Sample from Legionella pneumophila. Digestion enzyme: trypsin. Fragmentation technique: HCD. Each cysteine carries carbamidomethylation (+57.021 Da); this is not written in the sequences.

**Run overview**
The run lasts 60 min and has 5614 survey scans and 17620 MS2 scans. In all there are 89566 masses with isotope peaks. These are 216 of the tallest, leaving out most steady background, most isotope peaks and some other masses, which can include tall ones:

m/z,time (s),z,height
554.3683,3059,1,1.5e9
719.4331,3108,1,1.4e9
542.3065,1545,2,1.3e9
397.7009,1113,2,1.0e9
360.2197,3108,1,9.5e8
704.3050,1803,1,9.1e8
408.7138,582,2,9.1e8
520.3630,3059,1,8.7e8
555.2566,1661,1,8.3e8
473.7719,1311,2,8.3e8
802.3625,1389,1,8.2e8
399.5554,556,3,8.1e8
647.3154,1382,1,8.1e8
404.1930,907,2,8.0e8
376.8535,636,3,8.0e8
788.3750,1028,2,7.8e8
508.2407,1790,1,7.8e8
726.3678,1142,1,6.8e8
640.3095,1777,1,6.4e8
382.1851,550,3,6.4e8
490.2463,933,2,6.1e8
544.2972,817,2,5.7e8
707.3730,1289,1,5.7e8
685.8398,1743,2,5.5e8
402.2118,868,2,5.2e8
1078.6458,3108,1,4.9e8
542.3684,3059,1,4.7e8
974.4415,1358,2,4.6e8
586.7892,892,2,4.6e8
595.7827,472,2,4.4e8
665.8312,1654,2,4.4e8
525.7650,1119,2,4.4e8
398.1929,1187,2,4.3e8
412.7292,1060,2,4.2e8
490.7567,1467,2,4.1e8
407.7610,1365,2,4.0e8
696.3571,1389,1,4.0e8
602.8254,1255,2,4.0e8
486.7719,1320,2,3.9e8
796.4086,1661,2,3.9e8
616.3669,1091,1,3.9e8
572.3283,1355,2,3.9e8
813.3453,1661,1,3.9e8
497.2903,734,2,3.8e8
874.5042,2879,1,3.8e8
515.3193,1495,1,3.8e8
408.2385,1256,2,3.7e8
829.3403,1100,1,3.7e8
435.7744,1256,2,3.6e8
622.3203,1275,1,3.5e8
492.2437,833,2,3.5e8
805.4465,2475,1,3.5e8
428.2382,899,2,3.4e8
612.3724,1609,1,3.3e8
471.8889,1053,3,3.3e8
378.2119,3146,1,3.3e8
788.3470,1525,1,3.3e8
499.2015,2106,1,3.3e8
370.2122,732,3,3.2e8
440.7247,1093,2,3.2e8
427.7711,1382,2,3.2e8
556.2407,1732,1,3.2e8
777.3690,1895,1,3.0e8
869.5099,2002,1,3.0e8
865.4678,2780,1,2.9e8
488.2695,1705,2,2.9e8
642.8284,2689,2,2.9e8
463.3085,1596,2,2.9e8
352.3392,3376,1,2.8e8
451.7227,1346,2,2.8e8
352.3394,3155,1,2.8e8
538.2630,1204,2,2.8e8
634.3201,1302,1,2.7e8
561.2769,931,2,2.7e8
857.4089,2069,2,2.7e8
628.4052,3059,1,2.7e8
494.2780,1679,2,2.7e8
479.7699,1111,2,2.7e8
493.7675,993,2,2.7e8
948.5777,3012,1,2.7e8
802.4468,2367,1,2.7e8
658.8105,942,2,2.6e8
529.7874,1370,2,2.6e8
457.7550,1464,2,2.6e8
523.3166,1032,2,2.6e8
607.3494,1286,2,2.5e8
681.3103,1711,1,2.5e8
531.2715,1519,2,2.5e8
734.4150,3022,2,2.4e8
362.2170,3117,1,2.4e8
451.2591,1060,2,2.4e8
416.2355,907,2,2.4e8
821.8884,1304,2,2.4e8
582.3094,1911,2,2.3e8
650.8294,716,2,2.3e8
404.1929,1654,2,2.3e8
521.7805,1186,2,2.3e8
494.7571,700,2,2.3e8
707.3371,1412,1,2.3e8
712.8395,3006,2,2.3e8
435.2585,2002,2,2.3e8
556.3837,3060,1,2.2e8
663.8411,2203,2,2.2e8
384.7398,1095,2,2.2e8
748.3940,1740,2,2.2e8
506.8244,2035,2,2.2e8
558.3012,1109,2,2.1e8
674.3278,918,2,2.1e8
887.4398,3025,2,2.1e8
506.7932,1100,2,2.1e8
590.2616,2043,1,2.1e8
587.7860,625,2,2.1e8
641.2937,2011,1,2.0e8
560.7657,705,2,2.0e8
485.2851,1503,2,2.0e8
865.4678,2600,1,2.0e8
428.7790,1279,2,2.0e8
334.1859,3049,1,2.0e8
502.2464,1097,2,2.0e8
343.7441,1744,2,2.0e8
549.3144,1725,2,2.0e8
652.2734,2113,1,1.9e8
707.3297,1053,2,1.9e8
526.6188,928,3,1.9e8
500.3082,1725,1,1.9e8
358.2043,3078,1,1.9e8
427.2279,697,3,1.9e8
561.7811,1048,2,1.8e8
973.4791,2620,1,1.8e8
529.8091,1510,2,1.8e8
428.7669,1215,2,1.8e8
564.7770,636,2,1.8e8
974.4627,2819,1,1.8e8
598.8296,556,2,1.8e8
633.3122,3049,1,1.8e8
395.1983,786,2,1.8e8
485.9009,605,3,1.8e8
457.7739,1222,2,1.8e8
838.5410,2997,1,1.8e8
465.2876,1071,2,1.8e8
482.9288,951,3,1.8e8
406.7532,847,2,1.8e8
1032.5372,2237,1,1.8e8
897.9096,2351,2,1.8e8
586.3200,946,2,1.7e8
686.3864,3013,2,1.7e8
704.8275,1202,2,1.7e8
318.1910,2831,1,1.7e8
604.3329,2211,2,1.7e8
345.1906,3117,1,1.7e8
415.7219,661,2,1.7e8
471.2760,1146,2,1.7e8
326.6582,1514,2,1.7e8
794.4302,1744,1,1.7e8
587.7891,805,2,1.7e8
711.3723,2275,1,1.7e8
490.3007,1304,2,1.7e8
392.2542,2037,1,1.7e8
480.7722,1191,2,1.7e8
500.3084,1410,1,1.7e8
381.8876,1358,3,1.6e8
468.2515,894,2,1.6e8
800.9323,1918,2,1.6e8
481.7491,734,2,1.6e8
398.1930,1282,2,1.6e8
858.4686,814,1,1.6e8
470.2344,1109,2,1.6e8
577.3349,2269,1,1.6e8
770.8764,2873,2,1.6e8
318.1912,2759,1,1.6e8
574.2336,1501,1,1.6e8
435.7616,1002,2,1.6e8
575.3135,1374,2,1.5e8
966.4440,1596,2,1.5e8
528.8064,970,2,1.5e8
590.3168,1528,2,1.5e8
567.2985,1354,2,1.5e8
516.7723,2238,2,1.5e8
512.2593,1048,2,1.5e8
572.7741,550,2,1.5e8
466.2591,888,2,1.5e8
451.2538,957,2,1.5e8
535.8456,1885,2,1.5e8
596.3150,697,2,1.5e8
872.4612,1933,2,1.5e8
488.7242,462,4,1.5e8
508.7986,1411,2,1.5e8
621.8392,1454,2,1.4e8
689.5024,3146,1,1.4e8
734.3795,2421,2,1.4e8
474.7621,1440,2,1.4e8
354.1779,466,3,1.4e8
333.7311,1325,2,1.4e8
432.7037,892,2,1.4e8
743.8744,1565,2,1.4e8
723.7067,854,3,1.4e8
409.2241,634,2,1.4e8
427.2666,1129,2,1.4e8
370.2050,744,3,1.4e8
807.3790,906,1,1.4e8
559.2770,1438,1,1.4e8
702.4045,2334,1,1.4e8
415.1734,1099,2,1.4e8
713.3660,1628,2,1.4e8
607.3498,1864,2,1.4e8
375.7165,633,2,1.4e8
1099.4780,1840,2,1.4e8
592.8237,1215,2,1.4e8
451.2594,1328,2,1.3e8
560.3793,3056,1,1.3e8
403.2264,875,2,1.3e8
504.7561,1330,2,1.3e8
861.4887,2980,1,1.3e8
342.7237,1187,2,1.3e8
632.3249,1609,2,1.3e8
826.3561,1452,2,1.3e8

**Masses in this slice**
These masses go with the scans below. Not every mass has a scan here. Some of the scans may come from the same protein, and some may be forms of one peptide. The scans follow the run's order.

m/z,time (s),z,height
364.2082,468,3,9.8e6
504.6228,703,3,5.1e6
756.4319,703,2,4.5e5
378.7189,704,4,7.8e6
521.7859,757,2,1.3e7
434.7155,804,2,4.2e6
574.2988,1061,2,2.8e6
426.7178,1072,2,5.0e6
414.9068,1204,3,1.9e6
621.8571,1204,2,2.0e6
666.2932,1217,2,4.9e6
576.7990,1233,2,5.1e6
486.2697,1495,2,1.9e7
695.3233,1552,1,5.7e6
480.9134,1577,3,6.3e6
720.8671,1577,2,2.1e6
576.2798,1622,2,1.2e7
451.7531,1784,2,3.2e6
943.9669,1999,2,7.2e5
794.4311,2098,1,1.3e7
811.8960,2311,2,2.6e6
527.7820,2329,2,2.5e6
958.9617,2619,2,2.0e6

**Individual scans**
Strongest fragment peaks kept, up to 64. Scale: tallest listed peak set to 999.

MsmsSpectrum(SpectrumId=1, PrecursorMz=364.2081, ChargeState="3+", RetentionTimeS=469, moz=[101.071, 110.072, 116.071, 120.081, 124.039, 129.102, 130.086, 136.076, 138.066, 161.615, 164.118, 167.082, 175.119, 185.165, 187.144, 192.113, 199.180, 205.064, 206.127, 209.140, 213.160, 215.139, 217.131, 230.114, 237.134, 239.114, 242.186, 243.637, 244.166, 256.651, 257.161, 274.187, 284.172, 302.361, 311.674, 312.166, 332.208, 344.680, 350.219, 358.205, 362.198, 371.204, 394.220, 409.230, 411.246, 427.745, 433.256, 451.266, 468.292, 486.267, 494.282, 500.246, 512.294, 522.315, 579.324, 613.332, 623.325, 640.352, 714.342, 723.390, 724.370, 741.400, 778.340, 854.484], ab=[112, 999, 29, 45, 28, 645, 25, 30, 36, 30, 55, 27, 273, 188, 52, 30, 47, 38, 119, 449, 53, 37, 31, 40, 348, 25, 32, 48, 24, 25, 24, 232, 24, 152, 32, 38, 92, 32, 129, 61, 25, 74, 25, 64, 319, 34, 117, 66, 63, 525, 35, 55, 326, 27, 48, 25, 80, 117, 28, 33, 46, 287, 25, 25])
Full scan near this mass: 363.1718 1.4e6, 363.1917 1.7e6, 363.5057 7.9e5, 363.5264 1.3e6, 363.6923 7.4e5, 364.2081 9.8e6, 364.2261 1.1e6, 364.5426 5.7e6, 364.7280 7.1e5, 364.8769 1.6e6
Ion assignments:
175.119 → y1 +R
274.187 → y2 +V
411.246 → y3 +H
206.127 → y3²⁺
512.294 → y4 +T
256.651 → y4²⁺
640.352 → y5 +Q
741.400 → y6 +T
371.204 → y6²⁺
854.484 → y7 +I
427.745 → y7²⁺
237.134 → b2 +HV
350.219 → b3 +I
451.266 → b4 +T
579.324 → b5 +Q
257.161 → y2-NH3
394.220 → y3-NH3
494.282 → y4-H2O
623.325 → y5-NH3
311.674 → y5-H2O²⁺
312.166 → y5-NH3²⁺
723.390 → y6-H2O
724.370 → y6-NH3
362.198 → y6-H2O²⁺
332.208 → b3-H2O
433.256 → b4-H2O
217.131 → b4-H2O²⁺
209.140 → a2
358.205 → prec-H2O³⁺
185.165 → int VI-CO
187.144 → int IT-CO
213.160 → int VI
215.139 → int IT
230.114 → int TQ
239.114 → int TH
101.071 → Imm-Q
110.072 → Imm-H
What it could be: {"HVITQTHVR": "firm"}
From: Chaperone SurA (surA, Q5ZYR3)

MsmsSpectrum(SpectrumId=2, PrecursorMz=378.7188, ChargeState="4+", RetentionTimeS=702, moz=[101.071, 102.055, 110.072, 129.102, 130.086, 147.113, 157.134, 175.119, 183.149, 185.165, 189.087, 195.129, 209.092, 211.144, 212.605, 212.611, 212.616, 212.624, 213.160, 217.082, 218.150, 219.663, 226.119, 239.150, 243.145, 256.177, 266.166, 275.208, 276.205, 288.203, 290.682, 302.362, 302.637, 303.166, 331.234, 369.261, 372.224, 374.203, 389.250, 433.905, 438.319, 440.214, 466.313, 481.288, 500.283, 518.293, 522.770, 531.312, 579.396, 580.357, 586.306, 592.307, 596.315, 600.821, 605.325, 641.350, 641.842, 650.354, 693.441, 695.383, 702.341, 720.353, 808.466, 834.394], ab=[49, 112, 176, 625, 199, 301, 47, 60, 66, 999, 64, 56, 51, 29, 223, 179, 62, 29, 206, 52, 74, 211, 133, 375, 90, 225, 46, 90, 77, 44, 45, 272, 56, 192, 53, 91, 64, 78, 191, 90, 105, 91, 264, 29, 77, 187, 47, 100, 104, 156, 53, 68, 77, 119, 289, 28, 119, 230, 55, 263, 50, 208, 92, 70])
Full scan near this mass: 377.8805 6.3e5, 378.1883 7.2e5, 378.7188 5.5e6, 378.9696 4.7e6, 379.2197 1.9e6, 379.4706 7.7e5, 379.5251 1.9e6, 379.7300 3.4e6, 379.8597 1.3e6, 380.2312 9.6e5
Ion assignments:
147.113 → y1 +K
275.208 → y2 +K
389.250 → y3 +N
195.129 → y3²⁺
518.293 → y4 +E
605.325 → y5 +S
303.166 → y5²⁺
720.353 → y6 +D
834.394 → y7 +N
522.770 → y9²⁺ +PL
600.821 → y10²⁺ +R
650.354 → y11²⁺ +V
433.905 → y11³⁺
213.160 → b2 +VI
129.102 → y1-H2O
130.086 → y1-NH3
372.224 → y3-NH3
500.283 → y4-H2O
702.341 → y6-H2O
592.307 → y10-NH3²⁺
641.350 → y11-H2O²⁺
641.842 → y11-NH3²⁺
185.165 → a2
183.149 → int PL-CO
189.087 → int SE-CO
211.144 → int PL
217.082 → int SE
243.145 → int NK
256.177 → int VR
369.261 → int IVR
440.214 → int PLND
466.313 → int IVRP
481.288 → int RPLN
102.055 → Imm-E
What it could be: {"VIVRPLNDSENKK": "firm"}
From: L,D-transpeptidase (JBJ86_00690, A0AAN5SZD8)

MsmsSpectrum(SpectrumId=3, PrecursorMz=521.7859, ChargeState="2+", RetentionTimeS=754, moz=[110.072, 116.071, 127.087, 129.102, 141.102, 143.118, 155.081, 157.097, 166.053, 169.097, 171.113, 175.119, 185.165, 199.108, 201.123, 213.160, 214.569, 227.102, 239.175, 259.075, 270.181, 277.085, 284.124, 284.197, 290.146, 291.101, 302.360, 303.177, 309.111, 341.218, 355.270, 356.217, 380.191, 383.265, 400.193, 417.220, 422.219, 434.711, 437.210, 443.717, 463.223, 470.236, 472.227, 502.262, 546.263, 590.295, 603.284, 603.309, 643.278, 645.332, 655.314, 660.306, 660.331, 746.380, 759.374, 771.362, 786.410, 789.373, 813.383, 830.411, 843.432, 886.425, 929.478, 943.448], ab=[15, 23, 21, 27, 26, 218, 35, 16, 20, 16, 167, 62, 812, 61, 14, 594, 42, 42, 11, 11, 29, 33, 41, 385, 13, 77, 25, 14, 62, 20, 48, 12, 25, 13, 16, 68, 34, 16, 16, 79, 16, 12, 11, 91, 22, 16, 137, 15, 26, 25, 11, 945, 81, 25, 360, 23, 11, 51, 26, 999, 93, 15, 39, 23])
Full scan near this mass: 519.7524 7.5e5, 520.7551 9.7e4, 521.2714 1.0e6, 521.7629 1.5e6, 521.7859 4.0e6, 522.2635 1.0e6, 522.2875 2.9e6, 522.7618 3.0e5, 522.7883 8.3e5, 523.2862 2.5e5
Ion assignments:
175.119 → y1 +R
303.177 → y2 +Q
417.220 → y3 +N
546.263 → y4 +E
603.284 → y5 +G
660.306 → y6 +G
759.374 → y7 +V
380.191 → y7²⁺
830.411 → y8 +A
929.478 → y9 +V
213.160 → b2 +LV
284.197 → b3 +A
383.265 → b4 +V
400.193 → y3-NH3
643.278 → y6-NH3
813.383 → y8-NH3
185.165 → a2
355.270 → a4
129.102 → int VG-CO
143.118 → int VA-CO
157.097 → int VG
171.113 → int VA
270.181 → int VAV
What it could be: {"LVAVGGENQR": "firm"}
From: Chaperone SurA (surA, Q5ZYR3)

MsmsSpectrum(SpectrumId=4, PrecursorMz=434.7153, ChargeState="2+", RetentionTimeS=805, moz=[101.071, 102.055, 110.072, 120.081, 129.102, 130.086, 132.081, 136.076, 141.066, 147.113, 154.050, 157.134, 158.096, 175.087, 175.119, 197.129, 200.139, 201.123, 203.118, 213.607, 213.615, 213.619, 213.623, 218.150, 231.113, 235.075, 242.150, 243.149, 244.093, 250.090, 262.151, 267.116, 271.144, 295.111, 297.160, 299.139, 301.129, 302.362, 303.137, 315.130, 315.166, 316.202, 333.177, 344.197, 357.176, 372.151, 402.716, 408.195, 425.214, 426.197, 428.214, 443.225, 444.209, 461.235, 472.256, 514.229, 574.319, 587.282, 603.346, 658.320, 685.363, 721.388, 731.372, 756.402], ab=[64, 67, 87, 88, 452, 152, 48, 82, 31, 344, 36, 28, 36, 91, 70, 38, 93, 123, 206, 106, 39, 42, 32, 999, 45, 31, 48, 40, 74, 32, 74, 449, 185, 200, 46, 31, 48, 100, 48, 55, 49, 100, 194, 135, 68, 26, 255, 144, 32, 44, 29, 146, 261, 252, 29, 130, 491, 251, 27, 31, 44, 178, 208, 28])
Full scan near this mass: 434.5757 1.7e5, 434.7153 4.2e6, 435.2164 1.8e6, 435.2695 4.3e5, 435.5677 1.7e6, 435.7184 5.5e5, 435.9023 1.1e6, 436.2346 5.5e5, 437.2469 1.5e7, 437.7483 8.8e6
Ion assignments:
147.113 → y1 +K
218.150 → y2 +A
333.177 → y3 +D
461.235 → y4 +Q
574.319 → y5 +I
721.388 → y6 +F
295.111 → b2 +M[Oxidation]F
408.195 → b3 +I
129.102 → y1-H2O
130.086 → y1-NH3
200.139 → y2-H2O
201.123 → y2-NH3
315.166 → y3-H2O
443.225 → y4-H2O
444.209 → y4-NH3
231.113 → b2-CH4SO
344.197 → b3-CH4SO
472.256 → b4-CH4SO
587.282 → b5-CH4SO
658.320 → b6-CH4SO
267.116 → a2
402.716 → prec-CH4SO²⁺
426.197 → prec-NH3²⁺
242.150 → int IQ
244.093 → int QD
315.130 → int QDA
357.176 → int IQD
428.214 → int IQDA
101.071 → Imm-Q
120.081 → Imm-F
What it could be: {"M[Oxidation]FIQDAK": "firm"}
From: L,D-transpeptidase (JBJ86_00690, A0AAN5SZD8)

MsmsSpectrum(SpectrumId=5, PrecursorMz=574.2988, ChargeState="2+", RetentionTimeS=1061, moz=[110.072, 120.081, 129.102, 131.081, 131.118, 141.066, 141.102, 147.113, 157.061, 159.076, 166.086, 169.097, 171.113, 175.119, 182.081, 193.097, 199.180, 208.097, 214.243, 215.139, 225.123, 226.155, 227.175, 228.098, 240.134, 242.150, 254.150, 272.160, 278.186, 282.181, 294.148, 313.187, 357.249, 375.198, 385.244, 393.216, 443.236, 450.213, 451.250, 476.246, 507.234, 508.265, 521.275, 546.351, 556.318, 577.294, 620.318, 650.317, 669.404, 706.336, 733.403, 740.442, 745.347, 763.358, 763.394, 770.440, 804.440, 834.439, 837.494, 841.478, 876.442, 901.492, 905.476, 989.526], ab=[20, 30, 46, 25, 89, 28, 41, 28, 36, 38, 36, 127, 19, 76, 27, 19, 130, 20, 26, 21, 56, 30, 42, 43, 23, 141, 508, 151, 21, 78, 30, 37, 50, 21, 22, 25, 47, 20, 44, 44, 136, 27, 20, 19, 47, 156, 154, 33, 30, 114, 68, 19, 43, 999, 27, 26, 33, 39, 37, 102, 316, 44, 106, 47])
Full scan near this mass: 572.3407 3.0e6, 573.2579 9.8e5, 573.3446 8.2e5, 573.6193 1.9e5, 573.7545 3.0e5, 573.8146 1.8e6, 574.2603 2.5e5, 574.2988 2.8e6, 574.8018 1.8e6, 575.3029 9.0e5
Ion assignments: no ion series assigned
What it could be: not identified

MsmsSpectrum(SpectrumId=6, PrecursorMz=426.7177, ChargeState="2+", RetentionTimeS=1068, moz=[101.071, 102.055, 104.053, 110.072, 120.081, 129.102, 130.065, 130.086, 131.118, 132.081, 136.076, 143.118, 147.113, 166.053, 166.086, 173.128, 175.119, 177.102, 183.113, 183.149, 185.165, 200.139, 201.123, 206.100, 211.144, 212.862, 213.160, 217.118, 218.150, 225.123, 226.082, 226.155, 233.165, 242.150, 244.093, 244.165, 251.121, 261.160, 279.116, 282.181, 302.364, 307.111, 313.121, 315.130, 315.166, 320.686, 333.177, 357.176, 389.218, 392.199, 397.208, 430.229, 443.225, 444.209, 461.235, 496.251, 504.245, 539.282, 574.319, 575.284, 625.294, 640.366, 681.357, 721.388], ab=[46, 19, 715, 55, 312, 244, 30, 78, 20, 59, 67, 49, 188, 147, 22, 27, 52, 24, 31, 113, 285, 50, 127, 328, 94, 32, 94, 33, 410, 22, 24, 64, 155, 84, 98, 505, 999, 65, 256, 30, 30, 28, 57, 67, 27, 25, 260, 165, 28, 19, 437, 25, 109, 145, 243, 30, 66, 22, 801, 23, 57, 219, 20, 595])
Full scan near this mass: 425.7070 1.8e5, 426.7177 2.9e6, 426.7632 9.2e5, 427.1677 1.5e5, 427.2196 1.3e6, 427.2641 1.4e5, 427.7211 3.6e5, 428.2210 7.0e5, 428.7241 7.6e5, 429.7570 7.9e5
Compared with scan 4, the neutral mass is about 16.00 Da lighter. Recurring here: scan 4's y1, y2, y3, y4, y5 and y6. Shifted by that mass: scan 4's b2 to 279.116, b3 to 392.199.
Ion assignments:
147.113 → y1 +K
218.150 → y2 +A
333.177 → y3 +D
461.235 → y4 +Q
574.319 → y5 +I
721.388 → y6 +F
279.116 → b2 +MF
392.199 → b3 +I
129.102 → y1-H2O
130.086 → y1-NH3
200.139 → y2-H2O
201.123 → y2-NH3
315.166 → y3-H2O
443.225 → y4-H2O
444.209 → y4-NH3
251.121 → a2
233.165 → int FI-CO
242.150 → int IQ
244.093 → int QD
261.160 → int FI
315.130 → int QDA
357.176 → int IQD
389.218 → int FIQ
504.245 → int FIQD
101.071 → Imm-Q
104.053 → Imm-M
120.081 → Imm-F
What it could be: {"MFIQDAK": "firm"}
From: L,D-transpeptidase (JBJ86_00690, A0AAN5SZD8)

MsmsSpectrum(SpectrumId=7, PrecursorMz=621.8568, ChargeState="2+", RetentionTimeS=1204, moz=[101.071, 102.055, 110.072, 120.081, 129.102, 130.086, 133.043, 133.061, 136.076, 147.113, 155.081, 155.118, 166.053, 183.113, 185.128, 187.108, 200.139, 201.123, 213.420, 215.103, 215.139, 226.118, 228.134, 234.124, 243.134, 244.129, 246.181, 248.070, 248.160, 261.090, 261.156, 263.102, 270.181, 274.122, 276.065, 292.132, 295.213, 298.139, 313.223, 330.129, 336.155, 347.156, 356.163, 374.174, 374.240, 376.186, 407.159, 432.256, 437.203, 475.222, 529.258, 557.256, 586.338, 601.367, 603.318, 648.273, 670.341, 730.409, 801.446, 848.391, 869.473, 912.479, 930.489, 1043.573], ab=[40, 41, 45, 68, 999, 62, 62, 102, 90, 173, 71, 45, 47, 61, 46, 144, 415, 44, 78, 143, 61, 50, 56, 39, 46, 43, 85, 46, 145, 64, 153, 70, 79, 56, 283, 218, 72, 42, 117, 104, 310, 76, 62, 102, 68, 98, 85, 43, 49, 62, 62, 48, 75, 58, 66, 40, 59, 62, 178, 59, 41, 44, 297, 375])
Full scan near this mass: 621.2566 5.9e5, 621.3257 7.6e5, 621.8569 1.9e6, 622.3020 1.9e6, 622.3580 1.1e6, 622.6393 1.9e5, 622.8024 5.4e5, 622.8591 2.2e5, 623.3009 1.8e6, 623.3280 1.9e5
Ion assignments:
147.113 → y1 +K
261.156 → y2 +N
374.240 → y3 +L
601.367 → y5 +NL
730.409 → y6 +E
801.446 → y7 +A
930.489 → y8 +E
1043.573 → y9 +I
586.338 → y10²⁺ +K
200.139 → b2 +AK
313.223 → b3 +I
869.473 → b8
129.102 → y1-H2O
130.086 → y1-NH3
244.129 → y2-NH3
912.479 → y8-H2O
183.113 → b2-NH3
295.213 → b3-H2O
330.129 → int EAE
102.055 → Imm-E
What it could be: {"AKIEAENLLNK": "firm"}
From: Chaperone SurA (surA, Q5ZYR3)

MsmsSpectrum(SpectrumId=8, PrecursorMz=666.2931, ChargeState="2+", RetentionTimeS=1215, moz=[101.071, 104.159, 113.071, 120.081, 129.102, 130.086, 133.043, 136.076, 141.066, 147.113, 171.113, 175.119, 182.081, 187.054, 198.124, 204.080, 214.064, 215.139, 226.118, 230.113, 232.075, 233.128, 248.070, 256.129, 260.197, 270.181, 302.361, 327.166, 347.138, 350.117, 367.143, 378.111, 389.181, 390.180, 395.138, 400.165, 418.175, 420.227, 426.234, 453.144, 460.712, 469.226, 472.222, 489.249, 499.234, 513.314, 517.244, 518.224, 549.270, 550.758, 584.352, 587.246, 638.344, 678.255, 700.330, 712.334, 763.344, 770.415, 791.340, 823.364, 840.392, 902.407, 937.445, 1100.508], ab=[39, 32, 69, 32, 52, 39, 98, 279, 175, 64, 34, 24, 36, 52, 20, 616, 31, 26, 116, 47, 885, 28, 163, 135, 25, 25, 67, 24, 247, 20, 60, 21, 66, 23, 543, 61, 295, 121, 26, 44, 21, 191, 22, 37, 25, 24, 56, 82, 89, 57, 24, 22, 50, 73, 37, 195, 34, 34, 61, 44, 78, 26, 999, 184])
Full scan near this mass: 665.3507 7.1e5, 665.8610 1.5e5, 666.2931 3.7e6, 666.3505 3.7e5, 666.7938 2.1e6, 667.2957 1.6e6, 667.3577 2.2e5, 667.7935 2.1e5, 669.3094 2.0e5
Ion assignments:
147.113 → y1 +K
260.197 → y2 +I
420.227 → y3 +C
549.270 → y4 +E
712.334 → y5 +Y
840.392 → y6 +Q
937.445 → y7 +P
469.226 → y7²⁺
1100.508 → y8 +Y
550.758 → y8²⁺
232.075 → b2 +CA
395.138 → b3 +Y
129.102 → y1-H2O
130.086 → y1-NH3
823.364 → y6-NH3
460.712 → y7-NH3²⁺
214.064 → b2-H2O
133.043 → a1
204.080 → a2
367.143 → a3
198.124 → int PQ-CO
226.118 → int PQ
389.181 → int YPQ
453.144 → int YEC
518.224 → int PQYE
678.255 → int PQYEC
791.340 → int PQYECI
101.071 → Imm-Q
136.076 → Imm-Y
What it could be: {"CAYPQYECIK": "firm"}
From: L,D-transpeptidase (JBJ86_00690, A0AAN5SZD8)

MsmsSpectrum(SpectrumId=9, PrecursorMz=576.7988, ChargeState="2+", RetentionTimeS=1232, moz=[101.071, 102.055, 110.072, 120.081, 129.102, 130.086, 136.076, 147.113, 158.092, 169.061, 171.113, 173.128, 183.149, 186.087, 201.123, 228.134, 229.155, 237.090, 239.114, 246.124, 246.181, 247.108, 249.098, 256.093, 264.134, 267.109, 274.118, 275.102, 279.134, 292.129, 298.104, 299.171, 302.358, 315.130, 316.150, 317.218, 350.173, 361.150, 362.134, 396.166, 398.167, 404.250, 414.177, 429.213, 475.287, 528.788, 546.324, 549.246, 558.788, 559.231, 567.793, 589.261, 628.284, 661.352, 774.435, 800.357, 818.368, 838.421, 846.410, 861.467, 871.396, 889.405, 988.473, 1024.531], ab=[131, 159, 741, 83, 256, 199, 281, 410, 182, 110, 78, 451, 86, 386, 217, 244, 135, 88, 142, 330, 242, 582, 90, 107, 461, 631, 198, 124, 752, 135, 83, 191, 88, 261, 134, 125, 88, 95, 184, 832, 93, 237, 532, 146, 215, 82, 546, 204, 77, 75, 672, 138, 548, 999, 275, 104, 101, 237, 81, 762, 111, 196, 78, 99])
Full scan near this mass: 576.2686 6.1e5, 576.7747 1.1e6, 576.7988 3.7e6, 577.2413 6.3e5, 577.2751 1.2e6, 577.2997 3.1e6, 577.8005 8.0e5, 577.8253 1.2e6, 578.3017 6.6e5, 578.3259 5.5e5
Ion assignments:
147.113 → y1 +K
246.181 → y2 +V
317.218 → y3 +A
404.250 → y4 +S
475.287 → y5 +A
546.324 → y6 +A
661.352 → y7 +D
774.435 → y8 +L
861.467 → y9 +S
1024.531 → y10 +Y
292.129 → b2 +QY
129.102 → y1-H2O
130.086 → y1-NH3
229.155 → y2-NH3
274.118 → b2-H2O
275.102 → b2-NH3
361.150 → b3-H2O
362.134 → b3-NH3
589.261 → b5-H2O
818.368 → b8-H2O
889.405 → b9-H2O
988.473 → b10-H2O
101.071 → a1
264.134 → a2
567.793 → prec-H2O²⁺
171.113 → int AV
173.128 → int SL-CO
201.123 → int SL
316.150 → int SLD
136.076 → Imm-Y
What it could be: {"QYSLDAASAVK": "firm"}
From: Chaperone SurA (surA, Q5ZYR3)

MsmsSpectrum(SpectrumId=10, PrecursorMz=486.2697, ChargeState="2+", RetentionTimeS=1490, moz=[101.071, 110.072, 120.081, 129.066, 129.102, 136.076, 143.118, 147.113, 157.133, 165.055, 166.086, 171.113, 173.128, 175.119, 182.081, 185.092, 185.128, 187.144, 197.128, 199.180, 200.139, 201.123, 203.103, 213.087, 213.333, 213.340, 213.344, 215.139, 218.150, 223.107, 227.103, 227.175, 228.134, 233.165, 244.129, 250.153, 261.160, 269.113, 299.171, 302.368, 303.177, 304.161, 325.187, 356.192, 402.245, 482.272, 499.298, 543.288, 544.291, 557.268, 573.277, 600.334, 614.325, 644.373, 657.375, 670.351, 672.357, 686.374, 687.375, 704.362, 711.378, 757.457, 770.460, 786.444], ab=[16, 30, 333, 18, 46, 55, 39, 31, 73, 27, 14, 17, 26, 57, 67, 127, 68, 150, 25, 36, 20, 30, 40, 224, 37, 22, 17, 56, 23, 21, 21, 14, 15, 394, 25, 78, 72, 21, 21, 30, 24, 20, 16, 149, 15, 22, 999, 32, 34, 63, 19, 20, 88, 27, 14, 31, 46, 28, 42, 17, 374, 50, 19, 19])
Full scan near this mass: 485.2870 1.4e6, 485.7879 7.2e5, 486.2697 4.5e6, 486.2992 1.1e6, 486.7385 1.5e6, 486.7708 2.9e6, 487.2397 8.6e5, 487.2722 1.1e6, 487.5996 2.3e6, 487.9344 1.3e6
Ion assignments:
175.119 → y1 +R
303.177 → y2 +Q
402.245 → y3 +V
499.298 → y4 +P
250.153 → y4²⁺
614.325 → y5 +D
711.378 → y6 +P
356.192 → y6²⁺
261.160 → b2 +LF
482.272 → y4-NH3
233.165 → a2
185.092 → int PD-CO
197.128 → int PV
200.139 → int VQ-CO
213.087 → int PD
228.134 → int VQ
325.187 → int PVQ
101.071 → Imm-Q
120.081 → Imm-F
What it could be: {"LFPDPVQR": "good"}
From: L,D-transpeptidase (JBJ86_00690, A0AAN5SZD8)

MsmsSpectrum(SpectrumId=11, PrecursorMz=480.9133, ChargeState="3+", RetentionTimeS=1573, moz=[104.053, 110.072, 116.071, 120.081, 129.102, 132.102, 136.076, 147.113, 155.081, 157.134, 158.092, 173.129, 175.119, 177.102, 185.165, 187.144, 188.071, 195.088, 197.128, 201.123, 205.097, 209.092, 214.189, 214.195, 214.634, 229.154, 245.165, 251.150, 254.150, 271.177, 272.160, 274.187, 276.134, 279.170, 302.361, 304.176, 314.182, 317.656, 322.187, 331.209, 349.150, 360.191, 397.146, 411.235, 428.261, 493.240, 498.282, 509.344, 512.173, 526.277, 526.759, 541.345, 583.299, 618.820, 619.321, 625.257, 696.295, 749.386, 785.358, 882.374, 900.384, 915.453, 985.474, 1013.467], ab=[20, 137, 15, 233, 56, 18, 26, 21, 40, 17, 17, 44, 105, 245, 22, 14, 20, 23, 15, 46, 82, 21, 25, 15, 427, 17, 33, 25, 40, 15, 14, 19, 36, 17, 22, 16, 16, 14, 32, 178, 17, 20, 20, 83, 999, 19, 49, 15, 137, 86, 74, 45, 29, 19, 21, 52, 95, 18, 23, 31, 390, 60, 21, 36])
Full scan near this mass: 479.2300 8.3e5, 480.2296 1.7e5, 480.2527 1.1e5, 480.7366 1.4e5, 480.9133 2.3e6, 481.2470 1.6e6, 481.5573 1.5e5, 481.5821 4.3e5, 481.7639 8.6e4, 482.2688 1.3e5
Ion assignments:
175.119 → y1 +R
274.187 → y2 +V
331.209 → y3 +G
428.261 → y4 +P
214.634 → y4²⁺
541.345 → y5 +I
271.177 → y5²⁺
915.453 → y9
526.759 → y10²⁺ +H
618.820 → y12²⁺ +AL
205.097 → b2 +GF
276.134 → b3 +A
526.277 → b5 +LH
583.299 → b6 +G
785.358 → b8 +SD
900.384 → b9 +D
1013.467 → b10 +I
158.092 → y1-NH3
314.182 → y3-NH3
411.235 → y4-NH3
882.374 → b9-H2O
177.102 → a2
498.282 → a5
985.474 → a10
155.081 → int PG
195.088 → int HG
251.150 → int LH
254.150 → int PGV
322.187 → int ALH
397.146 → int HGSD
110.072 → Imm-H
120.081 → Imm-F
619.321 → y12²⁺ M+1
What it could be: {"GFALHGSDDIPGVR": "firm"}
From: L,D-transpeptidase (JBJ86_00690, A0AAN5SZD8)

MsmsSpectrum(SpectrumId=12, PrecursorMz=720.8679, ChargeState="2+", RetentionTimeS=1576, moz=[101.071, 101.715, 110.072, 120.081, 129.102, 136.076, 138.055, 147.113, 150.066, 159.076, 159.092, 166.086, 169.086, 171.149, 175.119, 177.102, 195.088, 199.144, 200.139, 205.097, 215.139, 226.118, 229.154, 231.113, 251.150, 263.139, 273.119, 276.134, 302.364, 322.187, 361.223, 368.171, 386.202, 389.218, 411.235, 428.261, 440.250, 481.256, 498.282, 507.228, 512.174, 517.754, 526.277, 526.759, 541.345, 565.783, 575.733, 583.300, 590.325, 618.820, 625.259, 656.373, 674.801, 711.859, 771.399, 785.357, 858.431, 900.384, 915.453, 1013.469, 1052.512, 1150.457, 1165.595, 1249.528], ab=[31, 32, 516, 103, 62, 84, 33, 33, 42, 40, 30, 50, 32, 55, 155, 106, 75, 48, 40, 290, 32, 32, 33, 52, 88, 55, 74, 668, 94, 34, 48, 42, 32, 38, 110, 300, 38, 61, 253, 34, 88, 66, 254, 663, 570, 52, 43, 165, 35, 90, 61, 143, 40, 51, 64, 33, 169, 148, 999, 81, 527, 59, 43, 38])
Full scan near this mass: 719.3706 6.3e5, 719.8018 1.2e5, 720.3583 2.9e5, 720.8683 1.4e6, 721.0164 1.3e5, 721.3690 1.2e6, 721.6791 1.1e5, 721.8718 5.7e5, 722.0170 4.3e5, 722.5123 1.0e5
The same neutral mass as scan 11, in a different charge state and at about the same time. The peaks in common include that scan's b9, b10, y1, y4, y5, y9, y10²⁺ and y12²⁺.
Ion assignments:
175.119 → y1 +R
428.261 → y4 +PGV
541.345 → y5 +I
656.373 → y6 +D
771.399 → y7 +D
386.202 → y7²⁺
858.431 → y8 +S
915.453 → y9 +G
1052.512 → y10 +H
526.759 → y10²⁺
1165.595 → y11 +L
618.820 → y12²⁺ +A
205.097 → b2 +GF
276.134 → b3 +A
389.218 → b4 +L
526.277 → b5 +H
583.300 → b6 +G
785.357 → b8 +SD
900.384 → b9 +D
1013.469 → b10 +I
411.235 → y4-NH3
517.754 → y10-H2O²⁺
177.102 → a2
361.223 → a4
498.282 → a5
711.859 → prec-H2O²⁺
195.088 → int HG
251.150 → int LH
322.187 → int ALH
110.072 → Imm-H
120.081 → Imm-F
What it could be: {"GFALHGSDDIPGVR": "firm"}
From: L,D-transpeptidase (JBJ86_00690, A0AAN5SZD8)

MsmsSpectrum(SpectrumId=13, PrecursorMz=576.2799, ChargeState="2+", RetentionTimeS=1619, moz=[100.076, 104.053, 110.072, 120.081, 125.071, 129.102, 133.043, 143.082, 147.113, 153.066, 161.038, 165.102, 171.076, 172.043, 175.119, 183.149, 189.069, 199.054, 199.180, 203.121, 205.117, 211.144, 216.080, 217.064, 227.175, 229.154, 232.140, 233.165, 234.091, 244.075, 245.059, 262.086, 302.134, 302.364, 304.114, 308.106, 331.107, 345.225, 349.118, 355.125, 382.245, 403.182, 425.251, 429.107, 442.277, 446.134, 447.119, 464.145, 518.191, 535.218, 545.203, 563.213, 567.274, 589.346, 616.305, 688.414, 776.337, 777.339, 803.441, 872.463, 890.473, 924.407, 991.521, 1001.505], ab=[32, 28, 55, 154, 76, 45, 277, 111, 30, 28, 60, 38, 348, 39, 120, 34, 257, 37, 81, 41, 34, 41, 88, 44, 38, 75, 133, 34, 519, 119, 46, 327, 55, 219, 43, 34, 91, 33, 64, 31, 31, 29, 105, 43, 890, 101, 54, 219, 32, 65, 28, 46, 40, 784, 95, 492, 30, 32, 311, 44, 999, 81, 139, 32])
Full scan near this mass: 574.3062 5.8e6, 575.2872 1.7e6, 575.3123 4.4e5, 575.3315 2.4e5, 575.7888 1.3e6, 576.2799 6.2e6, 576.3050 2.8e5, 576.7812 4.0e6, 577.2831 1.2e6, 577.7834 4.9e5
Ion assignments:
175.119 → y1 +R
232.140 → y2 +G
345.225 → y3 +I
442.277 → y4 +P
589.346 → y5 +F
688.414 → y6 +V
803.441 → y7 +D
890.473 → y8 +S
991.521 → y9 +T
262.086 → b2 +CT
349.118 → b3 +S
464.145 → b4 +D
563.213 → b5 +V
425.251 → y4-NH3
872.463 → y8-H2O
244.075 → b2-H2O
331.107 → b3-H2O
446.134 → b4-H2O
545.203 → b5-H2O
133.043 → a1
234.091 → a2
535.218 → a5
567.274 → prec-H2O²⁺
183.149 → int PI-CO
211.144 → int PI
302.134 → int SDV
304.114 → int TSD
403.182 → int TSDV
120.081 → Imm-F
What it could be: {"CTSDVFPIGR": "firm"}
From: L,D-transpeptidase (JBJ86_00690, A0AAN5SZD8)

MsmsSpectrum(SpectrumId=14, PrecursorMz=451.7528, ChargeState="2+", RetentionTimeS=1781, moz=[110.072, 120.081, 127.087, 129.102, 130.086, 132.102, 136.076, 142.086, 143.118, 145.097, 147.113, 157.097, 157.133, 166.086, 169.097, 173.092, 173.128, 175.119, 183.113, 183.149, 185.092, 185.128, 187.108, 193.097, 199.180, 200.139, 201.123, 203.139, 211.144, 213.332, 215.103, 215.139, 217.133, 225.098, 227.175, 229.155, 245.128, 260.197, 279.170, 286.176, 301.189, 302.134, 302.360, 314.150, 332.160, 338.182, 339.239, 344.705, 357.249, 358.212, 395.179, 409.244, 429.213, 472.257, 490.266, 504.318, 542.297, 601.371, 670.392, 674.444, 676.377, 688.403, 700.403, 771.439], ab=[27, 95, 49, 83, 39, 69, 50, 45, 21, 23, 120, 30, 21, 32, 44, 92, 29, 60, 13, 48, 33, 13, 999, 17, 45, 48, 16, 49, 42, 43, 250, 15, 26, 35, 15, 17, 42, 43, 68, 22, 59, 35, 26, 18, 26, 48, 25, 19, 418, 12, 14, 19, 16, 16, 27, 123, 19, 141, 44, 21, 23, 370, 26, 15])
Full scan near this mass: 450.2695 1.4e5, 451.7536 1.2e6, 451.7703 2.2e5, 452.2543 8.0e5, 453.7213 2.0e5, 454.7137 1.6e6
Ion assignments:
147.113 → y1 +K
260.197 → y2 +L
357.249 → y3 +P
504.318 → y4 +F
601.371 → y5 +P
301.189 → y5²⁺
688.403 → y6 +S
344.705 → y6²⁺
215.103 → b2 +DV
302.134 → b3 +S
129.102 → y1-H2O
130.086 → y1-NH3
339.239 → y3-H2O
670.392 → y6-H2O
187.108 → a2
157.097 → int SP-CO
183.149 → int PL-CO
185.092 → int SP
211.144 → int PL
217.133 → int PF-CO
245.128 → int PF
314.150 → int SPF-H2O
332.160 → int SPF
358.212 → int FPL
429.213 → int SPFP
120.081 → Imm-F
What it could be: {"DVSPFPLK": "firm"}
From: L,D-transpeptidase (JBJ86_00690, A0AAN5SZD8)

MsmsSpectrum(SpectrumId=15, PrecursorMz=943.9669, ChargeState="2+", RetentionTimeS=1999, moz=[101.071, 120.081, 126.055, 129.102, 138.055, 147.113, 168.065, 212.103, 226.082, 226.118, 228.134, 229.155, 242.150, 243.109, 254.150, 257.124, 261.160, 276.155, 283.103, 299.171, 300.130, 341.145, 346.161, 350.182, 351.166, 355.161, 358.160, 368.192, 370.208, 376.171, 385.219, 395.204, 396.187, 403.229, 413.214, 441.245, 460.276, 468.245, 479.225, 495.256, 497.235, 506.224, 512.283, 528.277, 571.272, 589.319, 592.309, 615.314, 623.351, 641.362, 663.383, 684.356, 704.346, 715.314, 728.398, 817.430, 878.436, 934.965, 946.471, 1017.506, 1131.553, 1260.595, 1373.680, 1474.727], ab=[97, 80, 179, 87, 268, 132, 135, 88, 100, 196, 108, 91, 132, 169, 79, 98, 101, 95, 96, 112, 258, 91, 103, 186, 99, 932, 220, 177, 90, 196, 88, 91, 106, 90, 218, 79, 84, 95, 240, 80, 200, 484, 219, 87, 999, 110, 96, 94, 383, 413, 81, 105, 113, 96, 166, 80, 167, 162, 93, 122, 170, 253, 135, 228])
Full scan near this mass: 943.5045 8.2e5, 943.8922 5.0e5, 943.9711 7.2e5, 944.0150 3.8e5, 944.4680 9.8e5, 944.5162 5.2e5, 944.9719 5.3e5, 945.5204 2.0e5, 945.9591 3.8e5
Ion assignments:
147.113 → y1 +K
276.155 → y2 +E
460.276 → y4 +AI
589.319 → y5 +E
704.346 → y6 +D
817.430 → y7 +I
946.471 → y8 +E
1017.506 → y9 +A
1131.553 → y10 +N
1260.595 → y11 +E
1373.680 → y12 +I
1474.727 → y13 +T
243.109 → b2 +QN
300.130 → b3 +G
413.214 → b4 +I
129.102 → y1-H2O
226.082 → b2-NH3
283.103 → b3-NH3
395.204 → b4-H2O
396.187 → b4-NH3
497.235 → b5-NH3
101.071 → a1
385.219 → a4
934.965 → prec-H2O²⁺
358.160 → int EID
What it could be: {"QNGITIENAEIDEAIEK": "firm"}
From: Chaperone SurA (surA, Q5ZYR3)

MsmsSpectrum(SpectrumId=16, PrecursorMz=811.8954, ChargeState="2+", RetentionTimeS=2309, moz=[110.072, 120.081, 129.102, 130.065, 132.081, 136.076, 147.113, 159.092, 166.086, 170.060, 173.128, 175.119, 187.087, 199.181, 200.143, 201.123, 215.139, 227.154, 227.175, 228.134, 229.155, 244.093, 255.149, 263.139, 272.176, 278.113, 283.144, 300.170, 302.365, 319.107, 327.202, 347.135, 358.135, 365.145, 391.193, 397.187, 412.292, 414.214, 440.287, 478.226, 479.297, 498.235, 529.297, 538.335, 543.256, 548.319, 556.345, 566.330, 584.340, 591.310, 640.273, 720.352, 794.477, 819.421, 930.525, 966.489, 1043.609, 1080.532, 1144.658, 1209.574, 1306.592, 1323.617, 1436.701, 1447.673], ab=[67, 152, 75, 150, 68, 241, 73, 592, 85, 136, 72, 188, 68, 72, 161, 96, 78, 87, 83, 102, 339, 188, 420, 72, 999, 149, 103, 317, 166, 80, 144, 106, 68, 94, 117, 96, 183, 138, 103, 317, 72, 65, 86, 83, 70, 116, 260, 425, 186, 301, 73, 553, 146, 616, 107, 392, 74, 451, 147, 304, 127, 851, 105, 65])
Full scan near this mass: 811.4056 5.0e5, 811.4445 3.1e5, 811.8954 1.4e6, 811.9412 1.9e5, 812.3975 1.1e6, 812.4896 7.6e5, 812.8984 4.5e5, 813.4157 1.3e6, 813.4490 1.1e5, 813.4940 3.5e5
Ion assignments:
175.119 → y1 +R
391.193 → y3 +SE
478.226 → y4 +S
591.310 → y5 +L
720.352 → y6 +E
819.421 → y7 +V
966.489 → y8 +F
1080.532 → y9 +N
1209.574 → y10 +E
1323.617 → y11 +N
1436.701 → y12 +L
300.170 → b2 +WL
414.214 → b3 +N
543.256 → b4 +E
1306.592 → y11-NH3
397.187 → b3-NH3
640.273 → b5-NH3
272.176 → a2
173.128 → int LS-CO
201.123 → int LS
228.134 → int LN
244.093 → int NE
358.135 → int NEN
120.081 → Imm-F
159.092 → Imm-W
What it could be: {"WLNENFVELSSER": "firm"}
From: L,D-transpeptidase (JBJ86_00690, A0AAN5SZD8)
Apparently also in the isolation window: YNSLTINNDITLLK [z=2] - y1 147.113, b2 278.113, b3 365.145, y8 930.525, y9 1043.609, y10 1144.658

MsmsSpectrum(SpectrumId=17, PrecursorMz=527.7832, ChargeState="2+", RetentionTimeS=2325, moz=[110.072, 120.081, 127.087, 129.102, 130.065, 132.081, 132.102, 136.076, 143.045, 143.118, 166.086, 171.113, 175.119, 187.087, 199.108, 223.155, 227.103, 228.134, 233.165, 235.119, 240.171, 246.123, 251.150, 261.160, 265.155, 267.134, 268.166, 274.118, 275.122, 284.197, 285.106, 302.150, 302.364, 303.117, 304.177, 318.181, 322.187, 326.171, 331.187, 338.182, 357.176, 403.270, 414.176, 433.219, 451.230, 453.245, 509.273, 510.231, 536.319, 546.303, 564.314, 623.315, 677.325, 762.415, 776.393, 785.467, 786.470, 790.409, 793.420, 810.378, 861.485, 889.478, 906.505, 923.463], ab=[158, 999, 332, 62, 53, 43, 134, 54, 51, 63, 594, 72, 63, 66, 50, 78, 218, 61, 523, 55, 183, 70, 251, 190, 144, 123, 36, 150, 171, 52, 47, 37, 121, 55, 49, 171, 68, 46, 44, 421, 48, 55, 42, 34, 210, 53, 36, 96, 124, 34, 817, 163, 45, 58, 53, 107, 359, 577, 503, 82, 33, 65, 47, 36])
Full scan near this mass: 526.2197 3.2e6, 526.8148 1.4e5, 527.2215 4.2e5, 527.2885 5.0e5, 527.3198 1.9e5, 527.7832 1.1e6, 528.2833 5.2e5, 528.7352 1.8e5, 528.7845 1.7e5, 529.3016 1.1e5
Ion assignments:
166.086 → y1 +F
265.155 → y2 +V
251.150 → b2 +HL
322.187 → b3 +A
451.230 → b4 +E
564.314 → b5 +L
331.187 → b6²⁺ +P
790.409 → b7 +E
889.478 → b8 +V
304.177 → b3-H2O
433.219 → b4-H2O
546.303 → b5-H2O
223.155 → a2
536.319 → a5
762.415 → a7
861.485 → a8
199.108 → int PE-CO
227.103 → int PE
326.171 → int PEV
110.072 → Imm-H
120.081 → Imm-F
What it could be: {"HLAELPEVF": "firm"}
From: Chaperone SurA (surA, Q5ZYR3)

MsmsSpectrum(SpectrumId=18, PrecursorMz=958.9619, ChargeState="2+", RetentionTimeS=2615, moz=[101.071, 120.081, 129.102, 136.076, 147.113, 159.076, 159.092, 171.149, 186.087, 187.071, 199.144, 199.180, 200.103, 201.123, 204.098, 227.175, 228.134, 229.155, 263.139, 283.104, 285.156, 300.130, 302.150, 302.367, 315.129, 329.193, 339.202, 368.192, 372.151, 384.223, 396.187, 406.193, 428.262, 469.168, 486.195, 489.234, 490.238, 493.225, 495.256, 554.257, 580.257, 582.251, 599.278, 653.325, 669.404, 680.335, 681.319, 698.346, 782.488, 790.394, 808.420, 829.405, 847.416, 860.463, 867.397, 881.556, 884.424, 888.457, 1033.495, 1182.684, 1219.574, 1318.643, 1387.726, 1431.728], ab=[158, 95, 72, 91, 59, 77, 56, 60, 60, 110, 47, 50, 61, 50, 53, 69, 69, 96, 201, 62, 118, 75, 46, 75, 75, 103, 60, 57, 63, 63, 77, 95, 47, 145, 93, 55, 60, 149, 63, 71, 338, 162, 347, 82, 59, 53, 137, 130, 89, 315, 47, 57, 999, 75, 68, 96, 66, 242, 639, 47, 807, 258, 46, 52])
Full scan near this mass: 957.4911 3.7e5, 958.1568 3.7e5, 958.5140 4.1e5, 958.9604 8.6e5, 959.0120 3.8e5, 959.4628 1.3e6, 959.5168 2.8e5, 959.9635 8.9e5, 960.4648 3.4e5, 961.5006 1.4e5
Ion assignments:
147.113 → y1 +K
406.193 → y4 +GSD
493.225 → y5 +S
580.257 → y6 +S
790.394 → y8 +PI
847.416 → y9 +G
1033.495 → y10 +W
1219.574 → y11 +W
1318.643 → y12 +V
1431.728 → y13 +L
187.071 → b2 +DA
315.129 → b3 +Q
372.151 → b4 +G
486.195 → b5 +N
599.278 → b6 +L
698.346 → b7 +V
884.424 → b8 +W
129.102 → y1-H2O
829.405 → y9-H2O
469.168 → b5-NH3
582.251 → b6-NH3
680.335 → b7-H2O
681.319 → b7-NH3
867.397 → b8-NH3
159.076 → a2
186.087 → int QG
200.103 → int AQ
201.123 → int IS
228.134 → int NL
285.156 → int GNL
300.130 → int QGN
384.223 → int GNLV
101.071 → Imm-Q
159.092 → Imm-W
What it could be: {"DAQGNLVWWGPISSGSDK": "firm"}
From: L,D-transpeptidase (JBJ86_00690, A0AAN5SZD8)

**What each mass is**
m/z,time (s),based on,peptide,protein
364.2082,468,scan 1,HVITQTHVR,surA
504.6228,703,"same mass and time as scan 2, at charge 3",VIVRPLNDSENKK,"L,D-transpeptidase (A0AAN5SZD8)"
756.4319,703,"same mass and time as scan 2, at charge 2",VIVRPLNDSENKK,"L,D-transpeptidase (A0AAN5SZD8)"
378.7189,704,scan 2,VIVRPLNDSENKK,"L,D-transpeptidase (A0AAN5SZD8)"
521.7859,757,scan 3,LVAVGGENQR,surA
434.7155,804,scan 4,M[Oxidation]FIQDAK,"L,D-transpeptidase (A0AAN5SZD8)"
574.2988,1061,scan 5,unknown,-
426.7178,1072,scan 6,MFIQDAK,"L,D-transpeptidase (A0AAN5SZD8)"
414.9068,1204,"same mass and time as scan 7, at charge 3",AKIEAENLLNK,surA
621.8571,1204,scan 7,AKIEAENLLNK,surA
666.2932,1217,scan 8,CAYPQYECIK,"L,D-transpeptidase (A0AAN5SZD8)"
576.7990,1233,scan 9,QYSLDAASAVK,surA
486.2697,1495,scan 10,LFPDPVQR,"L,D-transpeptidase (A0AAN5SZD8)"
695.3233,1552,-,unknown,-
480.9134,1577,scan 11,GFALHGSDDIPGVR,"L,D-transpeptidase (A0AAN5SZD8)"
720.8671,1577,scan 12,GFALHGSDDIPGVR,"L,D-transpeptidase (A0AAN5SZD8)"
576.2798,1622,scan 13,CTSDVFPIGR,"L,D-transpeptidase (A0AAN5SZD8)"
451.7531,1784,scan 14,DVSPFPLK,"L,D-transpeptidase (A0AAN5SZD8)"
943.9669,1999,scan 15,QNGITIENAEIDEAIEK,surA
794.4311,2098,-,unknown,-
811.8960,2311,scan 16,WLNENFVELSSER,"L,D-transpeptidase (A0AAN5SZD8)"
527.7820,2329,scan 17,HLAELPEVF,surA
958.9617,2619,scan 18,DAQGNLVWWGPISSGSDK,"L,D-transpeptidase (A0AAN5SZD8)"

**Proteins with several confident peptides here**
- Scans 1, 3, 7, 9, 15 and 17: 6 peptides of Chaperone SurA (surA, Q5ZYR3). These scans cover residues 85-101, 194-204, 234-242, 269-287 and 325-335 of its 429 residues.
- Scans 2, 4, 6, 8, 10, 11, 12, 13, 14, 16 and 18: 9 peptides of L,D-transpeptidase (JBJ86_00690, A0AAN5SZD8). These scans cover residues 28-37, 47-54, 86-93, 115-132, 157-166, 180-193, 201-220 and 228-240 of its 240 residues.